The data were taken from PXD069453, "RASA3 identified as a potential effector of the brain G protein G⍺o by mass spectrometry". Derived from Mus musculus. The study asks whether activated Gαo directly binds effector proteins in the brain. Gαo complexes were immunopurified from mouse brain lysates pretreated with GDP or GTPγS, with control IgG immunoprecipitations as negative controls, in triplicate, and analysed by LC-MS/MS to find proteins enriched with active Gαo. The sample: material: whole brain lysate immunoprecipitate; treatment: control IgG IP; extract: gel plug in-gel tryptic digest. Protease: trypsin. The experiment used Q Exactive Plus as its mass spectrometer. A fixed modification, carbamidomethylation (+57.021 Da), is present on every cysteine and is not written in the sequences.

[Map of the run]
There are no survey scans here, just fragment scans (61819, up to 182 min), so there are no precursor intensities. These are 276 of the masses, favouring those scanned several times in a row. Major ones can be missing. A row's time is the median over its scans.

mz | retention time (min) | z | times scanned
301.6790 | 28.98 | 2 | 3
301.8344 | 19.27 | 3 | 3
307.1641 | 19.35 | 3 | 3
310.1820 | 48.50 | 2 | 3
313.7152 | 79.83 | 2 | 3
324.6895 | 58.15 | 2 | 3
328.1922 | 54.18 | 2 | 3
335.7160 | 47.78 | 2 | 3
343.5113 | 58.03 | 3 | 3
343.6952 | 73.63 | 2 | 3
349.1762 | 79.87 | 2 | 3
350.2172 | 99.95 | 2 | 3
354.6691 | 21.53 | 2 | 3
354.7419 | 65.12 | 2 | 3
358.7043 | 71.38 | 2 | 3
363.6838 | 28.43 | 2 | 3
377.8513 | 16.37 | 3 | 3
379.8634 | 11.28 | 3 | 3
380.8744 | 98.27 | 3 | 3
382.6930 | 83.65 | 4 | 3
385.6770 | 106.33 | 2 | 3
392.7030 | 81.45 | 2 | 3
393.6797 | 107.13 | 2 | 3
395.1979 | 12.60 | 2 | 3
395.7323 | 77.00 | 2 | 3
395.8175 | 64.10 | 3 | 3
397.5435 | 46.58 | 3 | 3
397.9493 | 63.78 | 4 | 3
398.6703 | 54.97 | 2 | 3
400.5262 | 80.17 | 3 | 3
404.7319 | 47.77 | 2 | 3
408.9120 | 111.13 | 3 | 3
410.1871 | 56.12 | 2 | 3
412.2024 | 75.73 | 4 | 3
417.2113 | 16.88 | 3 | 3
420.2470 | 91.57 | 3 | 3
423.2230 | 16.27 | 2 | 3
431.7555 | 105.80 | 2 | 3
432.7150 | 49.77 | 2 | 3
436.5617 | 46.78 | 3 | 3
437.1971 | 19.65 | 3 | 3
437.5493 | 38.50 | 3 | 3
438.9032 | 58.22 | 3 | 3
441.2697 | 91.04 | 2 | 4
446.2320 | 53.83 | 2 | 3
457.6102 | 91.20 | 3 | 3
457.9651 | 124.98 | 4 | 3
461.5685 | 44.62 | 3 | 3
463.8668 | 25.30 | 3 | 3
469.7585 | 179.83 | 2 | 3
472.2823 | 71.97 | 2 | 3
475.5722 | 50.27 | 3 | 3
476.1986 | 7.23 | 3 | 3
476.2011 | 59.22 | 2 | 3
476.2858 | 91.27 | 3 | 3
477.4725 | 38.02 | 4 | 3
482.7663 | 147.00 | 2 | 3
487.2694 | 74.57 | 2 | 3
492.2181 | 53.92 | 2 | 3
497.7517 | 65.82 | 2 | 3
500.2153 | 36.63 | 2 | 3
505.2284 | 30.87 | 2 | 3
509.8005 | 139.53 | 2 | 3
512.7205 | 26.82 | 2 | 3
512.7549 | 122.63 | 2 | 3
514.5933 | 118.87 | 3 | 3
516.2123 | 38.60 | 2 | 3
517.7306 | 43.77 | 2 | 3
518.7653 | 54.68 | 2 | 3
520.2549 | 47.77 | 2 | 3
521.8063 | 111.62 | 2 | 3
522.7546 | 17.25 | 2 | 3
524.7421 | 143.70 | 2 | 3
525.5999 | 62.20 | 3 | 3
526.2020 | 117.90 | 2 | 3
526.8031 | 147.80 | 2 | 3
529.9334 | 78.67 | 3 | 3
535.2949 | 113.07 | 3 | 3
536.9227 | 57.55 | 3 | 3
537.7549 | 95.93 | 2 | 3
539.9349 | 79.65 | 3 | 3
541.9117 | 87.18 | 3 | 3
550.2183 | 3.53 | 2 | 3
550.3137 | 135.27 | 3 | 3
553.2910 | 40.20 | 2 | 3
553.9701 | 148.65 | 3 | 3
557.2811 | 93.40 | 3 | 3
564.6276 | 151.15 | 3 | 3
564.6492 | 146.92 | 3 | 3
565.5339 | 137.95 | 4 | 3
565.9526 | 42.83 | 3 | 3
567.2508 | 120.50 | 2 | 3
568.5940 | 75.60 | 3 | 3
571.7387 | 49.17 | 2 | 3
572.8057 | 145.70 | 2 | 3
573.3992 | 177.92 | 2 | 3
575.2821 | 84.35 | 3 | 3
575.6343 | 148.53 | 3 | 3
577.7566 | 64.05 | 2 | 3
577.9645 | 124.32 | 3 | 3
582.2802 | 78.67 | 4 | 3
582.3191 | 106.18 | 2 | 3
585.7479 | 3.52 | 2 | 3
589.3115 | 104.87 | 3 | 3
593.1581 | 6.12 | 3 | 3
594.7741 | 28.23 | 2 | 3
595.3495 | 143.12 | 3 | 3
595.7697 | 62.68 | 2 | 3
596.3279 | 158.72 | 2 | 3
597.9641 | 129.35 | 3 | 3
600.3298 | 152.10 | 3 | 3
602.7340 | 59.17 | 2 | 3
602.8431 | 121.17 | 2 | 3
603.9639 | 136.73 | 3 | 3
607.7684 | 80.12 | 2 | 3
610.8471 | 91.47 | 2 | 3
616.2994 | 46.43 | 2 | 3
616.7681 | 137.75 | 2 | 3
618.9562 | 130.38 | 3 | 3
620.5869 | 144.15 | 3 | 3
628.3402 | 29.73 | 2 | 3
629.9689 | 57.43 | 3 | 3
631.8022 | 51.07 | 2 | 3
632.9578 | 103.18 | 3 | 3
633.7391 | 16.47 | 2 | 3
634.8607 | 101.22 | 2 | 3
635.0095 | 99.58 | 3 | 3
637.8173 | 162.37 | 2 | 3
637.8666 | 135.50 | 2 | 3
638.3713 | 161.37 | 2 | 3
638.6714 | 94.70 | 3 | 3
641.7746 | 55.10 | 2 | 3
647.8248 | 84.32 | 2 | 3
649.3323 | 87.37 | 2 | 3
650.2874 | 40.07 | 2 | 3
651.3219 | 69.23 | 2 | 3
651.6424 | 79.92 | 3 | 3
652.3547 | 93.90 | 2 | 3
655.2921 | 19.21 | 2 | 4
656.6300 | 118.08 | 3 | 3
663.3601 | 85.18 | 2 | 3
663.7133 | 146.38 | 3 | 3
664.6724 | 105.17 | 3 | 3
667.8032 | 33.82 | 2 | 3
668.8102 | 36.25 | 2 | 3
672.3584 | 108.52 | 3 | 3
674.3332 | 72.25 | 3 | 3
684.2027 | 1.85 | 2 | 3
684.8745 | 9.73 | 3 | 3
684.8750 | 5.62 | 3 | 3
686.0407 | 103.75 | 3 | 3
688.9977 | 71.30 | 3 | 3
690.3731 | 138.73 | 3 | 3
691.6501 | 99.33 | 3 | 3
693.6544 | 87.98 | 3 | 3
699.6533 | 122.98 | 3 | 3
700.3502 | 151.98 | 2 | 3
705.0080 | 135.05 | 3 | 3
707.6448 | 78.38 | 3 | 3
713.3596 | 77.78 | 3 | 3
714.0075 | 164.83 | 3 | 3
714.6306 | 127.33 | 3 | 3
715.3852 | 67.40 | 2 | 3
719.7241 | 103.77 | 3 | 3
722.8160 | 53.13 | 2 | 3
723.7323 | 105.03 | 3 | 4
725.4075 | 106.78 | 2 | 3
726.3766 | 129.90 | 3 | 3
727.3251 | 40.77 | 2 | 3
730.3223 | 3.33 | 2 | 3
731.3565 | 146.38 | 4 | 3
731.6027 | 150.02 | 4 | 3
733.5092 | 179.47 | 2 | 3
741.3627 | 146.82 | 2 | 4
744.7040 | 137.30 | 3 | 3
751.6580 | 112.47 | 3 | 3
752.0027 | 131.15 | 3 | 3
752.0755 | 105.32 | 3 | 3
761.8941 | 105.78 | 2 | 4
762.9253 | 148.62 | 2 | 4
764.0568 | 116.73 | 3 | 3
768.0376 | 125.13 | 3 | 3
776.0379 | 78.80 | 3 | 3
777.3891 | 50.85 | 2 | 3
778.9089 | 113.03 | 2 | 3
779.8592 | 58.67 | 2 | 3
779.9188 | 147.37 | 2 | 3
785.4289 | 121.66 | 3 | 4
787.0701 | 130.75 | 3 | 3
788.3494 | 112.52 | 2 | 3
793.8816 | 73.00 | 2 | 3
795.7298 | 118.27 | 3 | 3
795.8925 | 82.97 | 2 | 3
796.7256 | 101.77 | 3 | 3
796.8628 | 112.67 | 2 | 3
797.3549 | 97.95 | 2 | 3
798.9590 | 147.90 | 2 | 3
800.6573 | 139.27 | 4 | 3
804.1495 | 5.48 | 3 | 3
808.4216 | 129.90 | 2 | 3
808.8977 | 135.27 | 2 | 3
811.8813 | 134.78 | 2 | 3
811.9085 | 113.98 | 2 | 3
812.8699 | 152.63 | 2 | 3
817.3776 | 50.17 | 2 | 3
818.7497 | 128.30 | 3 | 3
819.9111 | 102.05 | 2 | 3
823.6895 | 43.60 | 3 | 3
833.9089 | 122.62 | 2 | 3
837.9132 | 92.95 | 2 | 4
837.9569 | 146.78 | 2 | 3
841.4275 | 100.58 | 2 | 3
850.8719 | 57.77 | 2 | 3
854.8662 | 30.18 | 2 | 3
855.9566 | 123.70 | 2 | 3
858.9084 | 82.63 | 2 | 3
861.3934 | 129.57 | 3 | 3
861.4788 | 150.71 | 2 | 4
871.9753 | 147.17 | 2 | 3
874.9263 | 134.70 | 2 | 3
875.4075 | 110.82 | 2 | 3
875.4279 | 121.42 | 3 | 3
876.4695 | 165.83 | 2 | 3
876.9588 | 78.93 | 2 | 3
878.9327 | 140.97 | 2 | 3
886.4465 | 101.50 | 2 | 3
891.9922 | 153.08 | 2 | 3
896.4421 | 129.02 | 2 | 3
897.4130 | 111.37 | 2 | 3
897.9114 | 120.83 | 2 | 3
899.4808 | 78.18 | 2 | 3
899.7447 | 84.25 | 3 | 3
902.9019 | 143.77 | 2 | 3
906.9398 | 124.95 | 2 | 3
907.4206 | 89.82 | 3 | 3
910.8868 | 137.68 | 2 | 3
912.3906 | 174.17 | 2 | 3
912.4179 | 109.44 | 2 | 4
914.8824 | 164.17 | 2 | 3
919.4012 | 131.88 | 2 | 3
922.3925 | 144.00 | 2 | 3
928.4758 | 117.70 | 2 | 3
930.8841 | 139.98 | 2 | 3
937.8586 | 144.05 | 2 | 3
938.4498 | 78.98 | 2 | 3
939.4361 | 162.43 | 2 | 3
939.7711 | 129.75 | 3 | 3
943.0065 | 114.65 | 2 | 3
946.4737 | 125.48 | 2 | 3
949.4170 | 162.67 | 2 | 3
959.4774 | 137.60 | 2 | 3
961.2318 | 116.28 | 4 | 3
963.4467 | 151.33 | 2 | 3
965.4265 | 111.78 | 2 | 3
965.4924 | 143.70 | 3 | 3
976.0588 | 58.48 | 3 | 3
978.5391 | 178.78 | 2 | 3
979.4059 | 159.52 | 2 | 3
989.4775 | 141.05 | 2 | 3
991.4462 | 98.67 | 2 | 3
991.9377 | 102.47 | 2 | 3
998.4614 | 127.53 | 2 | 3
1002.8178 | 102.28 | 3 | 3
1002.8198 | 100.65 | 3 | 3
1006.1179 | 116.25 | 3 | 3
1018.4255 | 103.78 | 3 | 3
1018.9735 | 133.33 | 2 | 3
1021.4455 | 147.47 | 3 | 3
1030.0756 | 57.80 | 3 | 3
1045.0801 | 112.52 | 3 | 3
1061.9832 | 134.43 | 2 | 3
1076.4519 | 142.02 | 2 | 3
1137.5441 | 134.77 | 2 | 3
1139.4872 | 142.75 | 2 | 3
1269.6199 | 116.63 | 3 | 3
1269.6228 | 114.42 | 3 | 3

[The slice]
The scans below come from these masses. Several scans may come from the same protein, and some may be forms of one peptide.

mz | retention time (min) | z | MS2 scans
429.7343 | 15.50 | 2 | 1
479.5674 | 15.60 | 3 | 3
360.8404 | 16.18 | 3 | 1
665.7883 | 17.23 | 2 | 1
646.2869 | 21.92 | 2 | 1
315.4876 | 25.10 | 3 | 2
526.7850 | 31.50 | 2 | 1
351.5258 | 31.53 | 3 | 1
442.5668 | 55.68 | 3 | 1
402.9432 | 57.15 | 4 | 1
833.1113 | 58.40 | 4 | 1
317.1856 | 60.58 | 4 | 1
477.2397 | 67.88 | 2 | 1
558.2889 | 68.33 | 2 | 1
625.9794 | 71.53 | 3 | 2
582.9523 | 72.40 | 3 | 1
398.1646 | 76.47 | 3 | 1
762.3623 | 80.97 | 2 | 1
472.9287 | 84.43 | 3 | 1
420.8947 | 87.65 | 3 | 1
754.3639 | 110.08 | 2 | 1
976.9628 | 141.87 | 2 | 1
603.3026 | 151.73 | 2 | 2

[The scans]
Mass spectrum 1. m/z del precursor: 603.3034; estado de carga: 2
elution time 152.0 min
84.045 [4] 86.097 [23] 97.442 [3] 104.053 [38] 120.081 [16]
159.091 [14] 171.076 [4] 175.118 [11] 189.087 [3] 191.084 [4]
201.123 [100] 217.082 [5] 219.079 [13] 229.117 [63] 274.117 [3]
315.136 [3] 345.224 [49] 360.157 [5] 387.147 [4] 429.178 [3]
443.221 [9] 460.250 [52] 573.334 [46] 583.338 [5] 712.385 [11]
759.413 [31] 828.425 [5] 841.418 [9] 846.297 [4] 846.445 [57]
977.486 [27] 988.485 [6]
Peptide call: DLMSWIN(deam)GIR (0.99)
Ions assigned:
y1	175.118
y3	345.224
y4	460.250
y5	573.334
y6	759.413
y7	846.445
y8	977.486
b2	229.117
b3	360.157
y4-NH3	443.221
b4-H2O	429.178
a2	201.123
internal-MS-CO	191.084
internal-MS	219.079
internal-SW	274.117
immonium L/I	86.097
immonium M	104.053
immonium W	159.091

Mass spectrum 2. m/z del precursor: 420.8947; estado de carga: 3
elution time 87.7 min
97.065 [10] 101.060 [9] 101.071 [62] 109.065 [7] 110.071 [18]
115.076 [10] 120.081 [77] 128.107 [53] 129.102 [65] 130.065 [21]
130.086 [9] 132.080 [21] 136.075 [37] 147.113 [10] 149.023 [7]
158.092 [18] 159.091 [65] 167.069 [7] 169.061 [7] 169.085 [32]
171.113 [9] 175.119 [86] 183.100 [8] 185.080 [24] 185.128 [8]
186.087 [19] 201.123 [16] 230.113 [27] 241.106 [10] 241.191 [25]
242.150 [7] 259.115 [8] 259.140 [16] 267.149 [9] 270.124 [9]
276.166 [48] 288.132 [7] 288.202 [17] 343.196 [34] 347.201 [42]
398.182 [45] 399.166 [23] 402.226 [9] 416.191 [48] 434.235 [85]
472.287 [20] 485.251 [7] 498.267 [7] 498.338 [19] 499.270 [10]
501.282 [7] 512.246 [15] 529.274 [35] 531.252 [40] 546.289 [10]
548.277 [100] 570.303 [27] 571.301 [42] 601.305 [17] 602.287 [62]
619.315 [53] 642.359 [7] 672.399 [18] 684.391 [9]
Peptide call: WTQLLANSATR (0.99)
Ions assigned:
y1	175.119
y2	276.166
y3	347.201
y4	434.235
y5	548.277
y6	619.315
b2	288.132
b3	416.191
b4	529.274
b5	642.359
y1-NH3	158.092
y2-NH3	259.140
y5-NH3	531.252
y6-H2O	601.305
y6-NH3	602.287
b2-H2O	270.124
b3-H2O	398.182
b3-NH3	399.166
b4-NH3	512.246
a4	501.282
internal-LA	185.128
internal-AN	186.087
internal-TQ	230.113
internal-QL	242.150
internal-TQL	343.196
immonium Q	101.071
immonium W	159.091

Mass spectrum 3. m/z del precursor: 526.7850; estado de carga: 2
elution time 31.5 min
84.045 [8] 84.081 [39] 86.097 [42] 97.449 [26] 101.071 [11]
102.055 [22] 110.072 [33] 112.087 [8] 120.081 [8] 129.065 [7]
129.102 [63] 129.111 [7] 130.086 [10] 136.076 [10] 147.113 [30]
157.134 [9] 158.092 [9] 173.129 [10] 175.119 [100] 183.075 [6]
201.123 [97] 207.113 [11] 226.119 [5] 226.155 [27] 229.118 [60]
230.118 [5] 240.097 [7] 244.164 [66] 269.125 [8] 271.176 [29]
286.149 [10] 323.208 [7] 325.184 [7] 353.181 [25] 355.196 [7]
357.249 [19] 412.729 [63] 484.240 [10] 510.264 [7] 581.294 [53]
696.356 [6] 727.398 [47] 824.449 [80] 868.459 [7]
Peptide call: VEPPKEEPK (0.95)
Ions assigned:
y1	147.113
y2	244.164
y6	727.398
y7	824.449
y7++	412.729
b2	229.118
y1-H2O	129.102
y1-NH3	130.086
y2-H2O	226.155
y3-H2O	355.196
y4-H2O	484.240
a2	201.123
internal-PPK	323.208
internal-PPKEE	581.294
immonium E-H2O	84.045
immonium K-NH3	84.081
immonium E	102.055
b2 M+1	230.118

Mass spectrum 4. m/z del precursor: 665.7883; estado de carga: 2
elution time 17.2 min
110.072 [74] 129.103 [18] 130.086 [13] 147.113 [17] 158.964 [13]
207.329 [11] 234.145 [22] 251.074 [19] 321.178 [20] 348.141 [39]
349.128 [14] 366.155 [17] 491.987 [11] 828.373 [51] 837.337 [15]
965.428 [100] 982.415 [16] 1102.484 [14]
Peptide call: NNHHEENISSK and a sodium ion in place of a proton (+21.982 Da), position not fixed by the fragments (0.90)
Ions assigned:
y1	147.113
y2	234.145
y3	321.178
y7	828.373
y8	965.428
y9	1102.484
b3	366.155
y1-H2O	129.103
y1-NH3	130.086
b3-H2O	348.141
b3-NH3	349.128
immonium H	110.072

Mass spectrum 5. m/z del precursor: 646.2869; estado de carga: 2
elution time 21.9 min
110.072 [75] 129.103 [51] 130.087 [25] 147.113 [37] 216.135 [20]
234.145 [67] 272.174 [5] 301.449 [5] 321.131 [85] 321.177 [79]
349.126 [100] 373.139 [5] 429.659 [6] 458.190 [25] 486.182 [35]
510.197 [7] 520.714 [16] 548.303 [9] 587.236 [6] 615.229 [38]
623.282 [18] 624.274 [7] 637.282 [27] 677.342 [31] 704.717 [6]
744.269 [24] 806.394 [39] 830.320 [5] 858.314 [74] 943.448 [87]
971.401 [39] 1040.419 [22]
Peptide call: N(-nh3)NHHEENISSK (0.35); or NN(-nh3)HHEENISSK (0.35)
Ions assigned, assuming the first:
y1	147.113
y2	234.145
y3	321.177
y5	548.303
y6	677.342
y7	806.394
y8	943.448
b3	349.126
b4	486.182
b5	615.229
b6	744.269
b7	858.314
b7++	429.659
b8	971.401
y1-H2O	129.103
y1-NH3	130.087
y2-H2O	216.135
b9-H2O	1040.419
b9-H2O++	520.714
a3	321.131
a4	458.190
a5	587.236
a7	830.320
prec-H2O++	637.282
internal-EEN	373.139
internal-HEEN	510.197
immonium H	110.072

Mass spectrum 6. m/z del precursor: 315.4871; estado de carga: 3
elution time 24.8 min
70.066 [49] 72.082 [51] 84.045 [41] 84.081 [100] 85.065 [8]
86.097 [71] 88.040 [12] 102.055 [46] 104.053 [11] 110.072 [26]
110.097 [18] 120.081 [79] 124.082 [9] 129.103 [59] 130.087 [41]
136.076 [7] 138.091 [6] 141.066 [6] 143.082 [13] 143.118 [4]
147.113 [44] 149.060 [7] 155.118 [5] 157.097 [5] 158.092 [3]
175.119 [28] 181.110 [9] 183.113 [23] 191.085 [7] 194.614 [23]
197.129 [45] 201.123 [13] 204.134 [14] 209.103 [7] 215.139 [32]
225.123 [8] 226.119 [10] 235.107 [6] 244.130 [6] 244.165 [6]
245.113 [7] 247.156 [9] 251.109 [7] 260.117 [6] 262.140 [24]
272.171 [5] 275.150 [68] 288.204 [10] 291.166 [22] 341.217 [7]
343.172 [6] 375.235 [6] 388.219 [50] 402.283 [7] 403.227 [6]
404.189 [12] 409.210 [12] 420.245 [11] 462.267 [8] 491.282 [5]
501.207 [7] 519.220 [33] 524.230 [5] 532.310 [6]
Peptide call: (+26)-KHEDFDK (0.90)
Ions assigned:
y1	147.113
y2	262.140
y3	409.210
y4	524.230
b1	155.118
y1-H2O	129.103
y1-NH3	130.087
y2-H2O	244.130
y2-NH3	245.113
b2-NH3	275.150
b3-NH3	404.189
b4-NH3	519.220
b4-NH3++	260.117
immonium E-H2O	84.045
immonium K-NH3	84.081
immonium D	88.040
immonium E	102.055
immonium H	110.072
immonium F	120.081

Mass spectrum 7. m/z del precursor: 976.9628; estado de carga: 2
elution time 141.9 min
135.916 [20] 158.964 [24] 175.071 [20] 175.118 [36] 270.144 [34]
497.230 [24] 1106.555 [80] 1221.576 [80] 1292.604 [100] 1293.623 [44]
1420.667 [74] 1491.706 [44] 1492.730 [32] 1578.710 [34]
Peptide call: SSLSSAQADFN(deam)QLAELDR (0.25); or SSLSSAQADFNQ(deam)LAELDR (0.15)
Ions assigned, assuming the first:
y1	175.118
y9	1106.555
y10	1221.576
y11	1292.604
y12	1420.667
y13	1491.706
y14	1578.710
b2	175.071
b3-H2O	270.144

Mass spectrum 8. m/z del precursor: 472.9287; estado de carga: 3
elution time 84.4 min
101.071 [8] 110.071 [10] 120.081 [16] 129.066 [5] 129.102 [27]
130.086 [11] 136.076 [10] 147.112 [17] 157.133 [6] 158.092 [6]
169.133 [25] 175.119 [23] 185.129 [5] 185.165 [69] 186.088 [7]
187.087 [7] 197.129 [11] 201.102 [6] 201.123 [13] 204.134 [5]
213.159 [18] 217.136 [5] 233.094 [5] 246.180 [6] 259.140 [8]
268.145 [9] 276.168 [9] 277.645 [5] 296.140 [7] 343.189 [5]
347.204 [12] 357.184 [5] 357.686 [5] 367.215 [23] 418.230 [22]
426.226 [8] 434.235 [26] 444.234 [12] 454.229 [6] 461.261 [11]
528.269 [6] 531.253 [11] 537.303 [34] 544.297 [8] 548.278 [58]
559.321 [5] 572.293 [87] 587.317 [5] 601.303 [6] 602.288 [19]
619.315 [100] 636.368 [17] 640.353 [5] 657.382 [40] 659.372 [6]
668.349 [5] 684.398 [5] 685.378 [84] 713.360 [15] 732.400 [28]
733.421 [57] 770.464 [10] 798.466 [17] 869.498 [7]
Compared with scan 2, the neutral mass is about 156.10 Da heavier. Shared peaks include that scan's y1, y2, y3, y4, y5 and y6. Shifted by that mass: scan 2's b2 to 444.234 (b3 here), b3 to 572.293 (b4 here), b4 to 685.378 (b5 here), b5 to 798.466 (b6 here).
Peptide call: RWTQLLANSATR (0.99)
Ions assigned:
y1	175.119
y2	276.168
y3	347.204
y4	434.235
y5	548.278
y6	619.315
y7	732.400
b2	343.189
b3	444.234
b4	572.293
b5	685.378
b6	798.466
b7	869.498
y1-NH3	158.092
y2-NH3	259.140
y5-NH3	531.253
y6-H2O	601.303
y6-NH3	602.288
b3-H2O	426.226
b4-H2O++	277.645
b5-NH3	668.349
a4	544.297
a5	657.382
a6	770.464
internal-LA-CO	157.133
internal-LA	185.129
internal-AN	186.088
immonium Q	101.071

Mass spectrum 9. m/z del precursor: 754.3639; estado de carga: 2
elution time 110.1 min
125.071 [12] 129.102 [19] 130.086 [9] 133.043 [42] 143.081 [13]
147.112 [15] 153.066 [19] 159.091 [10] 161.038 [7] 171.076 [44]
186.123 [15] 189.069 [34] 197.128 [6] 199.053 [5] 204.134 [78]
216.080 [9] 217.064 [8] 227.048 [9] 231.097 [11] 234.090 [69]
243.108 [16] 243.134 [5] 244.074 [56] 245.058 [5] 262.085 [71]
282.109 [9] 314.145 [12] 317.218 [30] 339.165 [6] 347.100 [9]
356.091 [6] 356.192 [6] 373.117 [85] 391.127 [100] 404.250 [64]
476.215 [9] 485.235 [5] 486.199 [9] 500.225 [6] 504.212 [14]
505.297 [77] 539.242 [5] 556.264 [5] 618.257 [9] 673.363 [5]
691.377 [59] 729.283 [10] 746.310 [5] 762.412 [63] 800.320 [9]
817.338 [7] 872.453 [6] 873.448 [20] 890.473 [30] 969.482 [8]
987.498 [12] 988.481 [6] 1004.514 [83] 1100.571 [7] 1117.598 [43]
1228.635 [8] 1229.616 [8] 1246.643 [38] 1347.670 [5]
Peptide call: CTELNQAWTSLGK (0.99)
Ions assigned:
y1	147.112
y2	204.134
y3	317.218
y4	404.250
y5	505.297
y6	691.377
y7	762.412
y8	890.473
y9	1004.514
y10	1117.598
y11	1246.643
b2	262.085
b3	391.127
b4	504.212
b5	618.257
b6	746.310
y1-H2O	129.102
y1-NH3	130.086
y2-H2O	186.123
y6-H2O	673.363
y8-H2O	872.453
y8-NH3	873.448
y10-NH3	1100.571
y11-H2O	1228.635
y11-NH3	1229.616
b2-H2O	244.074
b3-H2O	373.117
b4-H2O	486.199
b6-NH3	729.283
b7-NH3	800.320
a1	133.043
a2	234.090
a4	476.215
internal-TE	231.097
internal-NQ	243.108
internal-EL	243.134
internal-NQA	314.145
internal-LNQ	356.192
internal-ELNQ	485.235
internal-NQAW	500.225
immonium W	159.091

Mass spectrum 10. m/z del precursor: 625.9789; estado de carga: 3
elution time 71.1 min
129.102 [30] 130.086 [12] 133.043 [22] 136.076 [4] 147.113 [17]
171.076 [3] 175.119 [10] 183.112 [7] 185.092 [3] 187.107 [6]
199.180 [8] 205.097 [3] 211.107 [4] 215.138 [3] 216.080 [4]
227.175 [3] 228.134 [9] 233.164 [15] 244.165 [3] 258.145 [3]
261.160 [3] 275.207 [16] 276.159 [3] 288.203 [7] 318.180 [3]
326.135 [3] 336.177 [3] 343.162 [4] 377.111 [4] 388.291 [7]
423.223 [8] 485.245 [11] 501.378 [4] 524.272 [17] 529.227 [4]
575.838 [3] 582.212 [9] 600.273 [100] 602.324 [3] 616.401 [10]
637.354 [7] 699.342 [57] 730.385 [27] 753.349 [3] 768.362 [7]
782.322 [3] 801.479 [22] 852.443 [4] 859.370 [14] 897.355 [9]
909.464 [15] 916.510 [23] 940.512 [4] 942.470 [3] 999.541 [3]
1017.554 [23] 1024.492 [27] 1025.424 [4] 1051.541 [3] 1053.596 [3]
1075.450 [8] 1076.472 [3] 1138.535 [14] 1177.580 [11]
Peptide call: DRVNDVCTN(deam)GQDLIKK (0.99)
Ions assigned:
y1	147.113
y2	275.207
y3	388.291
y4	501.378
y5	616.401
y7	801.479
y8	916.510
y9	1017.554
y10	1177.580
b4	485.245
b5	600.273
b6	699.342
b7	859.370
b9	1075.450
y1-H2O	129.102
y1-NH3	130.086
y9-H2O	999.541
internal-LI-CO	199.180
internal-LI	227.175
internal-CTN(deam)	377.111
immonium C(cam)	133.043

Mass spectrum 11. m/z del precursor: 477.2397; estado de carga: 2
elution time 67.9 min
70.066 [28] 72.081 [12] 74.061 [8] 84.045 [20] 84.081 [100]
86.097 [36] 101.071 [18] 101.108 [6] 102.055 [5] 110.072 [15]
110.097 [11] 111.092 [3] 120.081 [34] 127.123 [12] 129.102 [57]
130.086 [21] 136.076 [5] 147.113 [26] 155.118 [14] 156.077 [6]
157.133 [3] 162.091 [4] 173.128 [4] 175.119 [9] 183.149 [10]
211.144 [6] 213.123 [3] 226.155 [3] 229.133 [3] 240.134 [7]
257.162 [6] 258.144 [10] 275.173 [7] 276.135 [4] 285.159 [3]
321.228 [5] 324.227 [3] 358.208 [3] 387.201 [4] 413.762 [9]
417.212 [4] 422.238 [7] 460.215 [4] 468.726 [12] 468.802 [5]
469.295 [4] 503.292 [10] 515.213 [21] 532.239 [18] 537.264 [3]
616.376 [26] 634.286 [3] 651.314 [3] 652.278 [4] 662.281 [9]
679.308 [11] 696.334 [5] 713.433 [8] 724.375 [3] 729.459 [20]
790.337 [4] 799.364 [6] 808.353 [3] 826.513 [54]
Peptide call: (+26)-KFDDFQK (0.90)
Ions assigned:
y1	147.113
y2	275.173
y3	422.238
y4	537.264
y6	799.364
b1	155.118
b3	417.212
b4	532.239
b5	679.308
y1-H2O	129.102
y1-NH3	130.086
y2-H2O	257.162
y2-NH3	258.144
y5-H2O	634.286
b2-NH3	285.159
b4-NH3	515.213
b5-NH3	662.281
b6-NH3	790.337
a1	127.123
a5	651.314
prec-NH3++	468.726
immonium Q-NH3	84.045
immonium K-NH3	84.081
immonium Q	101.071
immonium K	101.108
immonium F	120.081

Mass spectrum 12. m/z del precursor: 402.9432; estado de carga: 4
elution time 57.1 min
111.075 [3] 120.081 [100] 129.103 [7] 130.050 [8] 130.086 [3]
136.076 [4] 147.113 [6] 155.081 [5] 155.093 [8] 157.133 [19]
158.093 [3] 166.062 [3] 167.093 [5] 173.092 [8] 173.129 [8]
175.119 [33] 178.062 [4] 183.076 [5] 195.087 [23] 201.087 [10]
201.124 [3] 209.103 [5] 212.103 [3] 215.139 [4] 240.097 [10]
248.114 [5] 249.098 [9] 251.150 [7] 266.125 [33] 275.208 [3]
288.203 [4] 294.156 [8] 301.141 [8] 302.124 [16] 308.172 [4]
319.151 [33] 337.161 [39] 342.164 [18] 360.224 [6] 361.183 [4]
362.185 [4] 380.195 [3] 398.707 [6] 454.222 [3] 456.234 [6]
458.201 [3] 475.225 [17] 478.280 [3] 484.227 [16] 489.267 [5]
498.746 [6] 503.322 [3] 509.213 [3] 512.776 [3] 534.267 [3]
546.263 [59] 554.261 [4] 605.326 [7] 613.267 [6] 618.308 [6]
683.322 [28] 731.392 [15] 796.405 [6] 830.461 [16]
Peptide call: HQAFEAELHANADR (0.99)
Ions assigned:
y1	175.119
y3	361.183
y4	475.225
y5	546.263
y6	683.322
y6++	342.164
y7	796.405
y7++	398.707
y9++	498.746
b2	266.125
b3	337.161
b4	484.227
b5	613.267
y1-NH3	158.093
y4-NH3	458.201
y8-H2O++	454.222
y10-H2O++	554.261
b2-H2O	248.114
b2-NH3	249.098
b3-H2O	319.151
a4	456.234
internal-EA-CO	173.092
internal-EA-H2O	183.076
internal-EA	201.087
internal-HA	209.103
internal-LH	251.150
internal-ELH-H2O	362.185
internal-ELH	380.195
immonium F	120.081

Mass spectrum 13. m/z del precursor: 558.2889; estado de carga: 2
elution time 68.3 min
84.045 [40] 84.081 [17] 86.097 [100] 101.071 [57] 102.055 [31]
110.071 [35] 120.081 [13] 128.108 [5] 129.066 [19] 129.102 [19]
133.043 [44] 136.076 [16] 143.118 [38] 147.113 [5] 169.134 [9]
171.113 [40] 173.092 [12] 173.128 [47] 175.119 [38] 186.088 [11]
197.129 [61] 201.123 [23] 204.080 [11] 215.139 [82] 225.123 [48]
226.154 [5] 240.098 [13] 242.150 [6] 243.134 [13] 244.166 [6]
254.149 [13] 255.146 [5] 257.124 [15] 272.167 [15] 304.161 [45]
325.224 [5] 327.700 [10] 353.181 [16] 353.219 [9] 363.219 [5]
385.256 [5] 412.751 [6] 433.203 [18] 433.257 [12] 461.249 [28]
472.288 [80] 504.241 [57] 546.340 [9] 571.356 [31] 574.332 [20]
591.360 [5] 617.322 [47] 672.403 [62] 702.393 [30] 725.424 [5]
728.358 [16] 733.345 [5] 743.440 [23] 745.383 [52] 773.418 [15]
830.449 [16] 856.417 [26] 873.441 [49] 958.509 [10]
Peptide call: (ac)-SLQQLAEER (0.85)
Ions assigned:
y1	175.119
y2	304.161
y3	433.203
y4	504.241
y5	617.322
y6	745.383
y7	873.441
b2	243.134
y6-NH3	728.358
y7-NH3	856.417
b2-H2O	225.123
b3-H2O	353.181
a1	102.055
a2	215.139
immonium E-H2O	84.045
immonium L/I	86.097
immonium Q	101.071

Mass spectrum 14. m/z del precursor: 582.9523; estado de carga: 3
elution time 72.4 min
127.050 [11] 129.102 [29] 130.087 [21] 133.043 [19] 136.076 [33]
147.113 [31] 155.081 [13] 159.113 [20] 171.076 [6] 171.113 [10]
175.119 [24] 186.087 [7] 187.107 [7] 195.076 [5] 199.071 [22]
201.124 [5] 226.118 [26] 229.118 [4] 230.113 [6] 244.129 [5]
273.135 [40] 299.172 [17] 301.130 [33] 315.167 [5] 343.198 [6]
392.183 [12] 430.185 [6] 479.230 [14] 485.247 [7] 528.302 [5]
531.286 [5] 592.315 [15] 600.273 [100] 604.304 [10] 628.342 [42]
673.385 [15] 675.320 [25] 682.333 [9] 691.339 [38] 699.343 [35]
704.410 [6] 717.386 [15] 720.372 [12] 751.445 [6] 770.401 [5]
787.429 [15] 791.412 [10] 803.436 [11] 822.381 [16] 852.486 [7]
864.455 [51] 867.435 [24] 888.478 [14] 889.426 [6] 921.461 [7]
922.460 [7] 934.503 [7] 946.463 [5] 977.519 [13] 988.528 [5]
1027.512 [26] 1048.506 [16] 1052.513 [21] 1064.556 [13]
Relative to scan 10, this peptide measures about 129.08 Da lighter. Recurring here: scan 10's b4, b5, b6 and y1. Moved by the same mass: that scan's y8 to 787.429 (y7 here), y9 to 888.478 (y8 here), y10 to 1048.506 (y9 here).
Peptide call: DRVNDVCTNGQDLIK (0.99)
Ions assigned:
y1	147.113
y6	673.385
y7	787.429
y8	888.478
y9	1048.506
b4	485.247
b5	600.273
b6	699.343
b7++	430.185
y1-H2O	129.102
y1-NH3	130.087
y7-NH3	770.401
immonium C(cam)	133.043
Further peaks fit a co-eluting peptide: ATAVMPDGQFK [z=2] - b3 244.129, b4 343.198, y6 691.339, y7 822.381

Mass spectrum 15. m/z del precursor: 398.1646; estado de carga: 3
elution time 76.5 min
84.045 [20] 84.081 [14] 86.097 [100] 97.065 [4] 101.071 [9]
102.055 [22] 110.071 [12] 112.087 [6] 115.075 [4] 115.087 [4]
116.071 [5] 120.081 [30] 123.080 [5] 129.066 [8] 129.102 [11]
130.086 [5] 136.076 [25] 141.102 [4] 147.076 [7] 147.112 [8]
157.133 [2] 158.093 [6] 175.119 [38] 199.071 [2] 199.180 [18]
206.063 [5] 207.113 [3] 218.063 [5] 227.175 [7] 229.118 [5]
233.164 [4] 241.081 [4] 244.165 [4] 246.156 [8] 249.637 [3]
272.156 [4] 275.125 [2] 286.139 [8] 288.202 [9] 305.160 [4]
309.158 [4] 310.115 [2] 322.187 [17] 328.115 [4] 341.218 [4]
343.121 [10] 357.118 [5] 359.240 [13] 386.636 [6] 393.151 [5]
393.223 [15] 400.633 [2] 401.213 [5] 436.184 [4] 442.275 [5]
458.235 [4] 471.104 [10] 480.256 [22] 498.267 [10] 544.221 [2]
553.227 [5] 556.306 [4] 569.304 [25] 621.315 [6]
Peptide call: SSEEIESAFR with a calcium ion in place of two protons (+37.947 Da) (unlocalised) (0.90)
Ions assigned:
y1	175.119
y2	322.187
y3	393.223
y4	480.256
y9++	553.227
b4	471.104
y1-NH3	158.093
y2-NH3	305.160
y9-H2O++	544.221
a2	147.076
immonium E-H2O	84.045
immonium L/I	86.097
immonium E	102.055
immonium R-NH3	112.087
immonium F	120.081

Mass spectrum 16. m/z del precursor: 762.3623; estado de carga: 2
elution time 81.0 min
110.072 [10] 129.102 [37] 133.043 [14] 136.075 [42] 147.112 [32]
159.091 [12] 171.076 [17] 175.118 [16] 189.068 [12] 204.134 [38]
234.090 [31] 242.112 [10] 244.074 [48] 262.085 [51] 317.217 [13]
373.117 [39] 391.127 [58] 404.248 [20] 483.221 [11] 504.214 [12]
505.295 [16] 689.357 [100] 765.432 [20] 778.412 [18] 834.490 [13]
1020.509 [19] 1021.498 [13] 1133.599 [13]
Relative to scan 9, the neutral mass is about 16.00 Da heavier. Shared peaks include scan 9's b2, b3, b4, y1, y2, y3, y4 and y5. Moved by the same mass: scan 9's y7 to 778.412, y9 to 1020.509, y10 to 1133.599.
Peptide call: CTELNQAW(ox)TSLGK (0.75)
Ions assigned:
y1	147.112
y2	204.134
y3	317.217
y4	404.248
y5	505.295
y7	778.412
y9	1020.509
y10	1133.599
b2	262.085
b3	391.127
b4	504.214
y1-H2O	129.102
y6-H2O	689.357
b2-H2O	244.074
b3-H2O	373.117
a1	133.043
a2	234.090
immonium W	159.091

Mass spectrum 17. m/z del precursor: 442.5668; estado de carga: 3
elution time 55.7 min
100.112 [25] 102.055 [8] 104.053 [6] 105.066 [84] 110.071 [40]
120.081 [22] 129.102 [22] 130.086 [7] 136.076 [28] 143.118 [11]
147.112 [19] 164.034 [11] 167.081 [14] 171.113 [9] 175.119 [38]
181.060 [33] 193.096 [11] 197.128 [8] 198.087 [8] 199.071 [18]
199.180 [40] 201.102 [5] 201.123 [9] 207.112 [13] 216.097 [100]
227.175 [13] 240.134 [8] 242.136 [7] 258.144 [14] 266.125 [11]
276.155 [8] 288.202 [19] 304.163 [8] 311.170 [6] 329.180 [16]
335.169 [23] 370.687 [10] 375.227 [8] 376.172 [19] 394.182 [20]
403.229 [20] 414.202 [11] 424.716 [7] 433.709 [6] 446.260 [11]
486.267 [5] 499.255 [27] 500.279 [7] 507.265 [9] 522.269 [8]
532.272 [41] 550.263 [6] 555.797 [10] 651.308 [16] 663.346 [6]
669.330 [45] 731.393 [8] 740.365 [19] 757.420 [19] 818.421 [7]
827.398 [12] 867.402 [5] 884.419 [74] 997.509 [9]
Peptide call: SQLLGSAHEVQ(deam)R (0.99)
Ions assigned:
y1	175.119
y2	304.163
y3	403.229
y4	532.272
y5	669.330
y5++	335.169
y6	740.365
y6++	370.687
y7	827.398
y7++	414.202
y8	884.419
y9	997.509
y9++	499.255
y10++	555.797
b2	216.097
b3	329.180
y8-H2O++	433.709
b2-H2O	198.087
b2-NH3	199.071
b3-H2O	311.170
prec++	663.346
internal-LG-CO	143.118
internal-LG	171.113
internal-LL-CO	199.180
internal-LL	227.175
internal-LGS-H2O	240.134
internal-LGS	258.144
immonium E	102.055
immonium H	110.071

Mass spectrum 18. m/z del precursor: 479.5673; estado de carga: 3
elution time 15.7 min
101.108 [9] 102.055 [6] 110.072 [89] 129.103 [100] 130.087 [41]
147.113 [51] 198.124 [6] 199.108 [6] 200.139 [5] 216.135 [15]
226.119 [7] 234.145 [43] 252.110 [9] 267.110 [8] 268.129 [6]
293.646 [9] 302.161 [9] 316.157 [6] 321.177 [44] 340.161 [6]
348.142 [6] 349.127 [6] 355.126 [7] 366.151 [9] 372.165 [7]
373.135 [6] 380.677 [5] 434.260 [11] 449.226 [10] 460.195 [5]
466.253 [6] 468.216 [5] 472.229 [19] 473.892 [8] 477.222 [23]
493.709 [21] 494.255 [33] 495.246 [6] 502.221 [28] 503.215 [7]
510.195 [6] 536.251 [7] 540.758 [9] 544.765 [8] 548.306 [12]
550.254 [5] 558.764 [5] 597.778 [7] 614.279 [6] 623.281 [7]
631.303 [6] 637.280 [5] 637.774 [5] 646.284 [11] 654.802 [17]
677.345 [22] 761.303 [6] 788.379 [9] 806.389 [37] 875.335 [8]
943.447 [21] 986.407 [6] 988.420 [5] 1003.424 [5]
Relative to scan 4, this peptide measures about 106.12 Da heavier. The peaks in common include that scan's y1, y2 and y3.
Peptide call: KNNHHEENISSK (0.99)
Ions assigned:
y1	147.113
y2	234.145
y3	321.177
y4	434.260
y5	548.306
y6	677.345
y7	806.389
y8	943.447
y8++	472.229
y9++	540.758
y10++	597.778
y11++	654.802
b5	631.303
b5++	316.157
b6++	380.677
b8	1003.424
b8++	502.221
b9++	558.764
y1-H2O	129.103
y1-NH3	130.087
y2-H2O	216.135
y7-H2O	788.379
y11-NH3++	646.284
b2-NH3	226.119
b3-NH3	340.161
b4-NH3	477.222
b5-NH3	614.279
b6-NH3++	372.165
b8-NH3	986.407
b8-NH3++	493.709
b9-NH3++	550.254
b11-NH3++	637.280
a1	101.108
prec-NH3+++	473.892
internal-NH	252.110
internal-HE	267.110
internal-EEN-H2O	355.126
internal-NNH	366.151
internal-EEN	373.135
internal-HEEN	510.195
immonium E	102.055
immonium H	110.072

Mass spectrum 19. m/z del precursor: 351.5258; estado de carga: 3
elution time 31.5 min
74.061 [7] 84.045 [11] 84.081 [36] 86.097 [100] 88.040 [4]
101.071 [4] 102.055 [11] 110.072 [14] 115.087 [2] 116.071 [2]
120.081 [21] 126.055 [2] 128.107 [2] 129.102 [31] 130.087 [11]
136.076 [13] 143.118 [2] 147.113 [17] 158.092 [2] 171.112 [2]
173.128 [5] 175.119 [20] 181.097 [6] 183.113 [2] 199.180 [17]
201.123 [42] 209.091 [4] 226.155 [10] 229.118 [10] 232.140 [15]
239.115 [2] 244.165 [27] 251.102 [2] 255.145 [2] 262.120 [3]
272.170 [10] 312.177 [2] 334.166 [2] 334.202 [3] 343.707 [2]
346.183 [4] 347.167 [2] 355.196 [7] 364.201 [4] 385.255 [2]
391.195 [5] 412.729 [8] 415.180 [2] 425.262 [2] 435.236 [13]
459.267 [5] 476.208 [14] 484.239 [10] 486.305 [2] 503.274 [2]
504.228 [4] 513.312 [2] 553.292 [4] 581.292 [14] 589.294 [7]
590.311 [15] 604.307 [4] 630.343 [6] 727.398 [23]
The same neutral mass as scan 3, in a different charge state and at about the same time. Shared peaks include that scan's b2, y1, y2, y6 and y7++.
Peptide call: VEPPKEEPK (0.99)
Ions assigned:
y1	147.113
y1++	74.061
y2	244.165
y5	630.343
y6	727.398
y6++	364.201
y7++	412.729
b2	229.118
y1-H2O	129.102
y1-NH3	130.087
y2-H2O	226.155
y3-H2O	355.196
y4-H2O	484.239
a2	201.123
internal-PPKEE	581.292
immonium E-H2O	84.045
immonium K-NH3	84.081
immonium E	102.055

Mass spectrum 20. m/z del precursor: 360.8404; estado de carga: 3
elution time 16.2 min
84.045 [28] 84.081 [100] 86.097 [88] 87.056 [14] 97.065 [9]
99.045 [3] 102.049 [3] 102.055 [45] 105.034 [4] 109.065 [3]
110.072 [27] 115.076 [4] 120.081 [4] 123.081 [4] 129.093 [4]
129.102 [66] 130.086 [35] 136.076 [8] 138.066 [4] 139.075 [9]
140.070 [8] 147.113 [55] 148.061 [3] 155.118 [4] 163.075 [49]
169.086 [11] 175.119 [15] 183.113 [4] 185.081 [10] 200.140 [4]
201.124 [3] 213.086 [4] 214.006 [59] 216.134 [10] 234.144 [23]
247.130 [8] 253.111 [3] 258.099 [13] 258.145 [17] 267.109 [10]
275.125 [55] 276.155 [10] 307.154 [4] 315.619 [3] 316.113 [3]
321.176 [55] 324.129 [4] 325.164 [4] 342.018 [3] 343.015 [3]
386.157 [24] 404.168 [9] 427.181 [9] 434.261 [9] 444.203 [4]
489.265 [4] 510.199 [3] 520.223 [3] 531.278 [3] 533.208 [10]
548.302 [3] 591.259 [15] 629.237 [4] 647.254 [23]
Relative to scan 18, this peptide measures about 356.18 Da lighter. The peaks in common include scan 18's y1, y2, y3, y4 and y5. Shifted by that mass, divided by the ion's charge: that scan's b5 to 275.125 (b2 here), b5++ to 138.066 (b2++ here), b8 to 647.254 (b5 here), b8++ to 324.129 (b5++ here).
Peptide call: HHEENISSK (0.99)
Ions assigned:
y1	147.113
y2	234.144
y3	321.176
y4	434.261
y5	548.302
b2	275.125
b2++	138.066
b3	404.168
b4	533.208
b4++	267.109
b5	647.254
b5++	324.129
y1-H2O	129.102
y1-NH3	130.086
y2-H2O	216.134
y5-NH3	531.278
b3-H2O	386.157
b4-H2O++	258.099
b5-H2O	629.237
b5-NH3++	315.619
a2	247.130
internal-IS-H2O	183.113
internal-IS	201.124
immonium E-H2O	84.045
immonium K-NH3	84.081
immonium L/I	86.097
immonium N	87.056
immonium E	102.055
immonium H	110.072

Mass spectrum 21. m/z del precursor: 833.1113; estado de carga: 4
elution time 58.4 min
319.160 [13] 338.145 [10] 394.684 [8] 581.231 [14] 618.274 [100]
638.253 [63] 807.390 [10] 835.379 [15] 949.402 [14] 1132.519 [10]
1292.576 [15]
Peptide call: HAEQN(deam)GPVDGQGDNPGSQAAEHGADTAVPSDGDK (0.55)
Ions assigned:
y3	319.160
y6	618.274
y12	1132.519
b3	338.145
b5	581.231
b6	638.253
b9	949.402

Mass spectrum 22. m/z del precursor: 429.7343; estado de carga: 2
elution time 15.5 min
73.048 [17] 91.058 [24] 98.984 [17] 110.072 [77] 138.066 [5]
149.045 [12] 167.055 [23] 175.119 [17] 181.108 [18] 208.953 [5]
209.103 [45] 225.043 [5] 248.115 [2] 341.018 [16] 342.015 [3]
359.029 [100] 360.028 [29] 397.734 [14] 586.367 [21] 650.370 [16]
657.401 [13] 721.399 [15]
Peptide call: HASLM(ox)KR (0.95)
Ions assigned:
y1	175.119
y5	650.370
y6	721.399
b2	209.103
y5-CH4SO	586.367
y6-CH4SO	657.401
a2	181.108
prec-CH4SO++	397.734
immonium H	110.072

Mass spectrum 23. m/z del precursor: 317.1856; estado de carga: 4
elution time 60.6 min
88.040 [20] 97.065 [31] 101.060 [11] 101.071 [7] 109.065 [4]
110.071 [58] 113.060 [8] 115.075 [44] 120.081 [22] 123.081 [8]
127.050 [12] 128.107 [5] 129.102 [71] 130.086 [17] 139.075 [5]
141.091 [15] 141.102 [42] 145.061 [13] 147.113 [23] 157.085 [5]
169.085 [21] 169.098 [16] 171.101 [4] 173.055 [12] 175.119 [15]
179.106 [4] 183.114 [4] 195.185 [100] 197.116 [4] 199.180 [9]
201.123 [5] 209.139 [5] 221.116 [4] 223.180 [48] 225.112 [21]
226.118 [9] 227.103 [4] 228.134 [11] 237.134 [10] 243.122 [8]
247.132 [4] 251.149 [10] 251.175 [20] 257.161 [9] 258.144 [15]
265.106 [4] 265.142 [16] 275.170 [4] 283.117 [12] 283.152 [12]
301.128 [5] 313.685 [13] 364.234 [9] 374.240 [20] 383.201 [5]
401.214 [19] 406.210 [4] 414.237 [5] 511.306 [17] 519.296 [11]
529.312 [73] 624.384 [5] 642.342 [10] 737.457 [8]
Peptide call: LDGDKLIHVQK (0.99)
Ions assigned:
y1	147.113
y2	275.170
y3	374.240
y4	511.306
y4+++	171.101
y5	624.384
y6	737.457
b6	642.342
y1-H2O	129.102
y1-NH3	130.086
y2-H2O	257.161
a2	201.123
a3	258.144
immonium D	88.040
immonium Q	101.071
immonium H	110.071

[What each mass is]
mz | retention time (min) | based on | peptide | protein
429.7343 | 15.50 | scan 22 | HASLM(ox)KR | Sptan1
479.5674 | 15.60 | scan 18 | KNNHHEENISSK | Sptan1
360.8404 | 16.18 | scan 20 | HHEENISSK | Sptan1
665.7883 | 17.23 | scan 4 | NNHHEENISSK plus a sodium ion in place of a proton (+21.982 Da), site not determined | Sptan1
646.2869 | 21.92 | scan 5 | N(-nh3)NHHEENISSK (only a guess) | Sptan1, if the peptide is right
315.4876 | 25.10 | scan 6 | (+26)-KHEDFDK | Sptan1
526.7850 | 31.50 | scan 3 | VEPPKEEPK | Hspa4
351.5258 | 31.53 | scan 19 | VEPPKEEPK | Hspa4
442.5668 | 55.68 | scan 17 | SQLLGSAHEVQ(deam)R | Sptan1
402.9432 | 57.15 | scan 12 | HQAFEAELHANADR | Sptan1
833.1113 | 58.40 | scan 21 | HAEQN(deam)GPVDGQGDNPGSQAAEHGADTAVPSDGDK (uncertain) | Hspa4, if the peptide is right
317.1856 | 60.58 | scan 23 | LDGDKLIHVQK | Fabp7
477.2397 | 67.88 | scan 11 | (+26)-KFDDFQK | Sptan1
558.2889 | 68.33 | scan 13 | (ac)-SLQQLAEER | Sptan1
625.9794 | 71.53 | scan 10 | DRVNDVCTN(deam)GQDLIKK | Sptan1
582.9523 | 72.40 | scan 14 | DRVNDVCTNGQDLIK | Sptan1
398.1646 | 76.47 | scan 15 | SSEEIESAFR with a calcium ion in place of two protons (+37.947 Da); the site is not settled | Sptan1
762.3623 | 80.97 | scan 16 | CTELNQAW(ox)TSLGK (uncertain) | Sptan1, if the peptide is right
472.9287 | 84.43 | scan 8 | RWTQLLANSATR | Sptan1
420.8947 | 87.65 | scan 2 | WTQLLANSATR | Sptan1
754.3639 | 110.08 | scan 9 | CTELNQAWTSLGK | Sptan1
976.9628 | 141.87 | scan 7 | SSLSSAQADFN(deam)QLAELDR (only a guess) | Sptan1, if the peptide is right
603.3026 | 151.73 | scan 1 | DLMSWIN(deam)GIR | Sptan1

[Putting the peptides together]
- Scans 1, 2, 4, 6, 8, 9, 10, 11, 12, 13, 14, 15, 17, 18, 20 and 22: 16 peptides of Spectrin alpha chain, non-erythrocytic 1 (Sptan1, P16546). These scans cover residues 1132-1138, 1217-1237, 1314-1326, 1350-1359, 1486-1492, 1592-1605, 1924-1950, 2058-2075 and 2405-2414 of its 2472 residues. Scans 5, 7 and 16 may belong here too.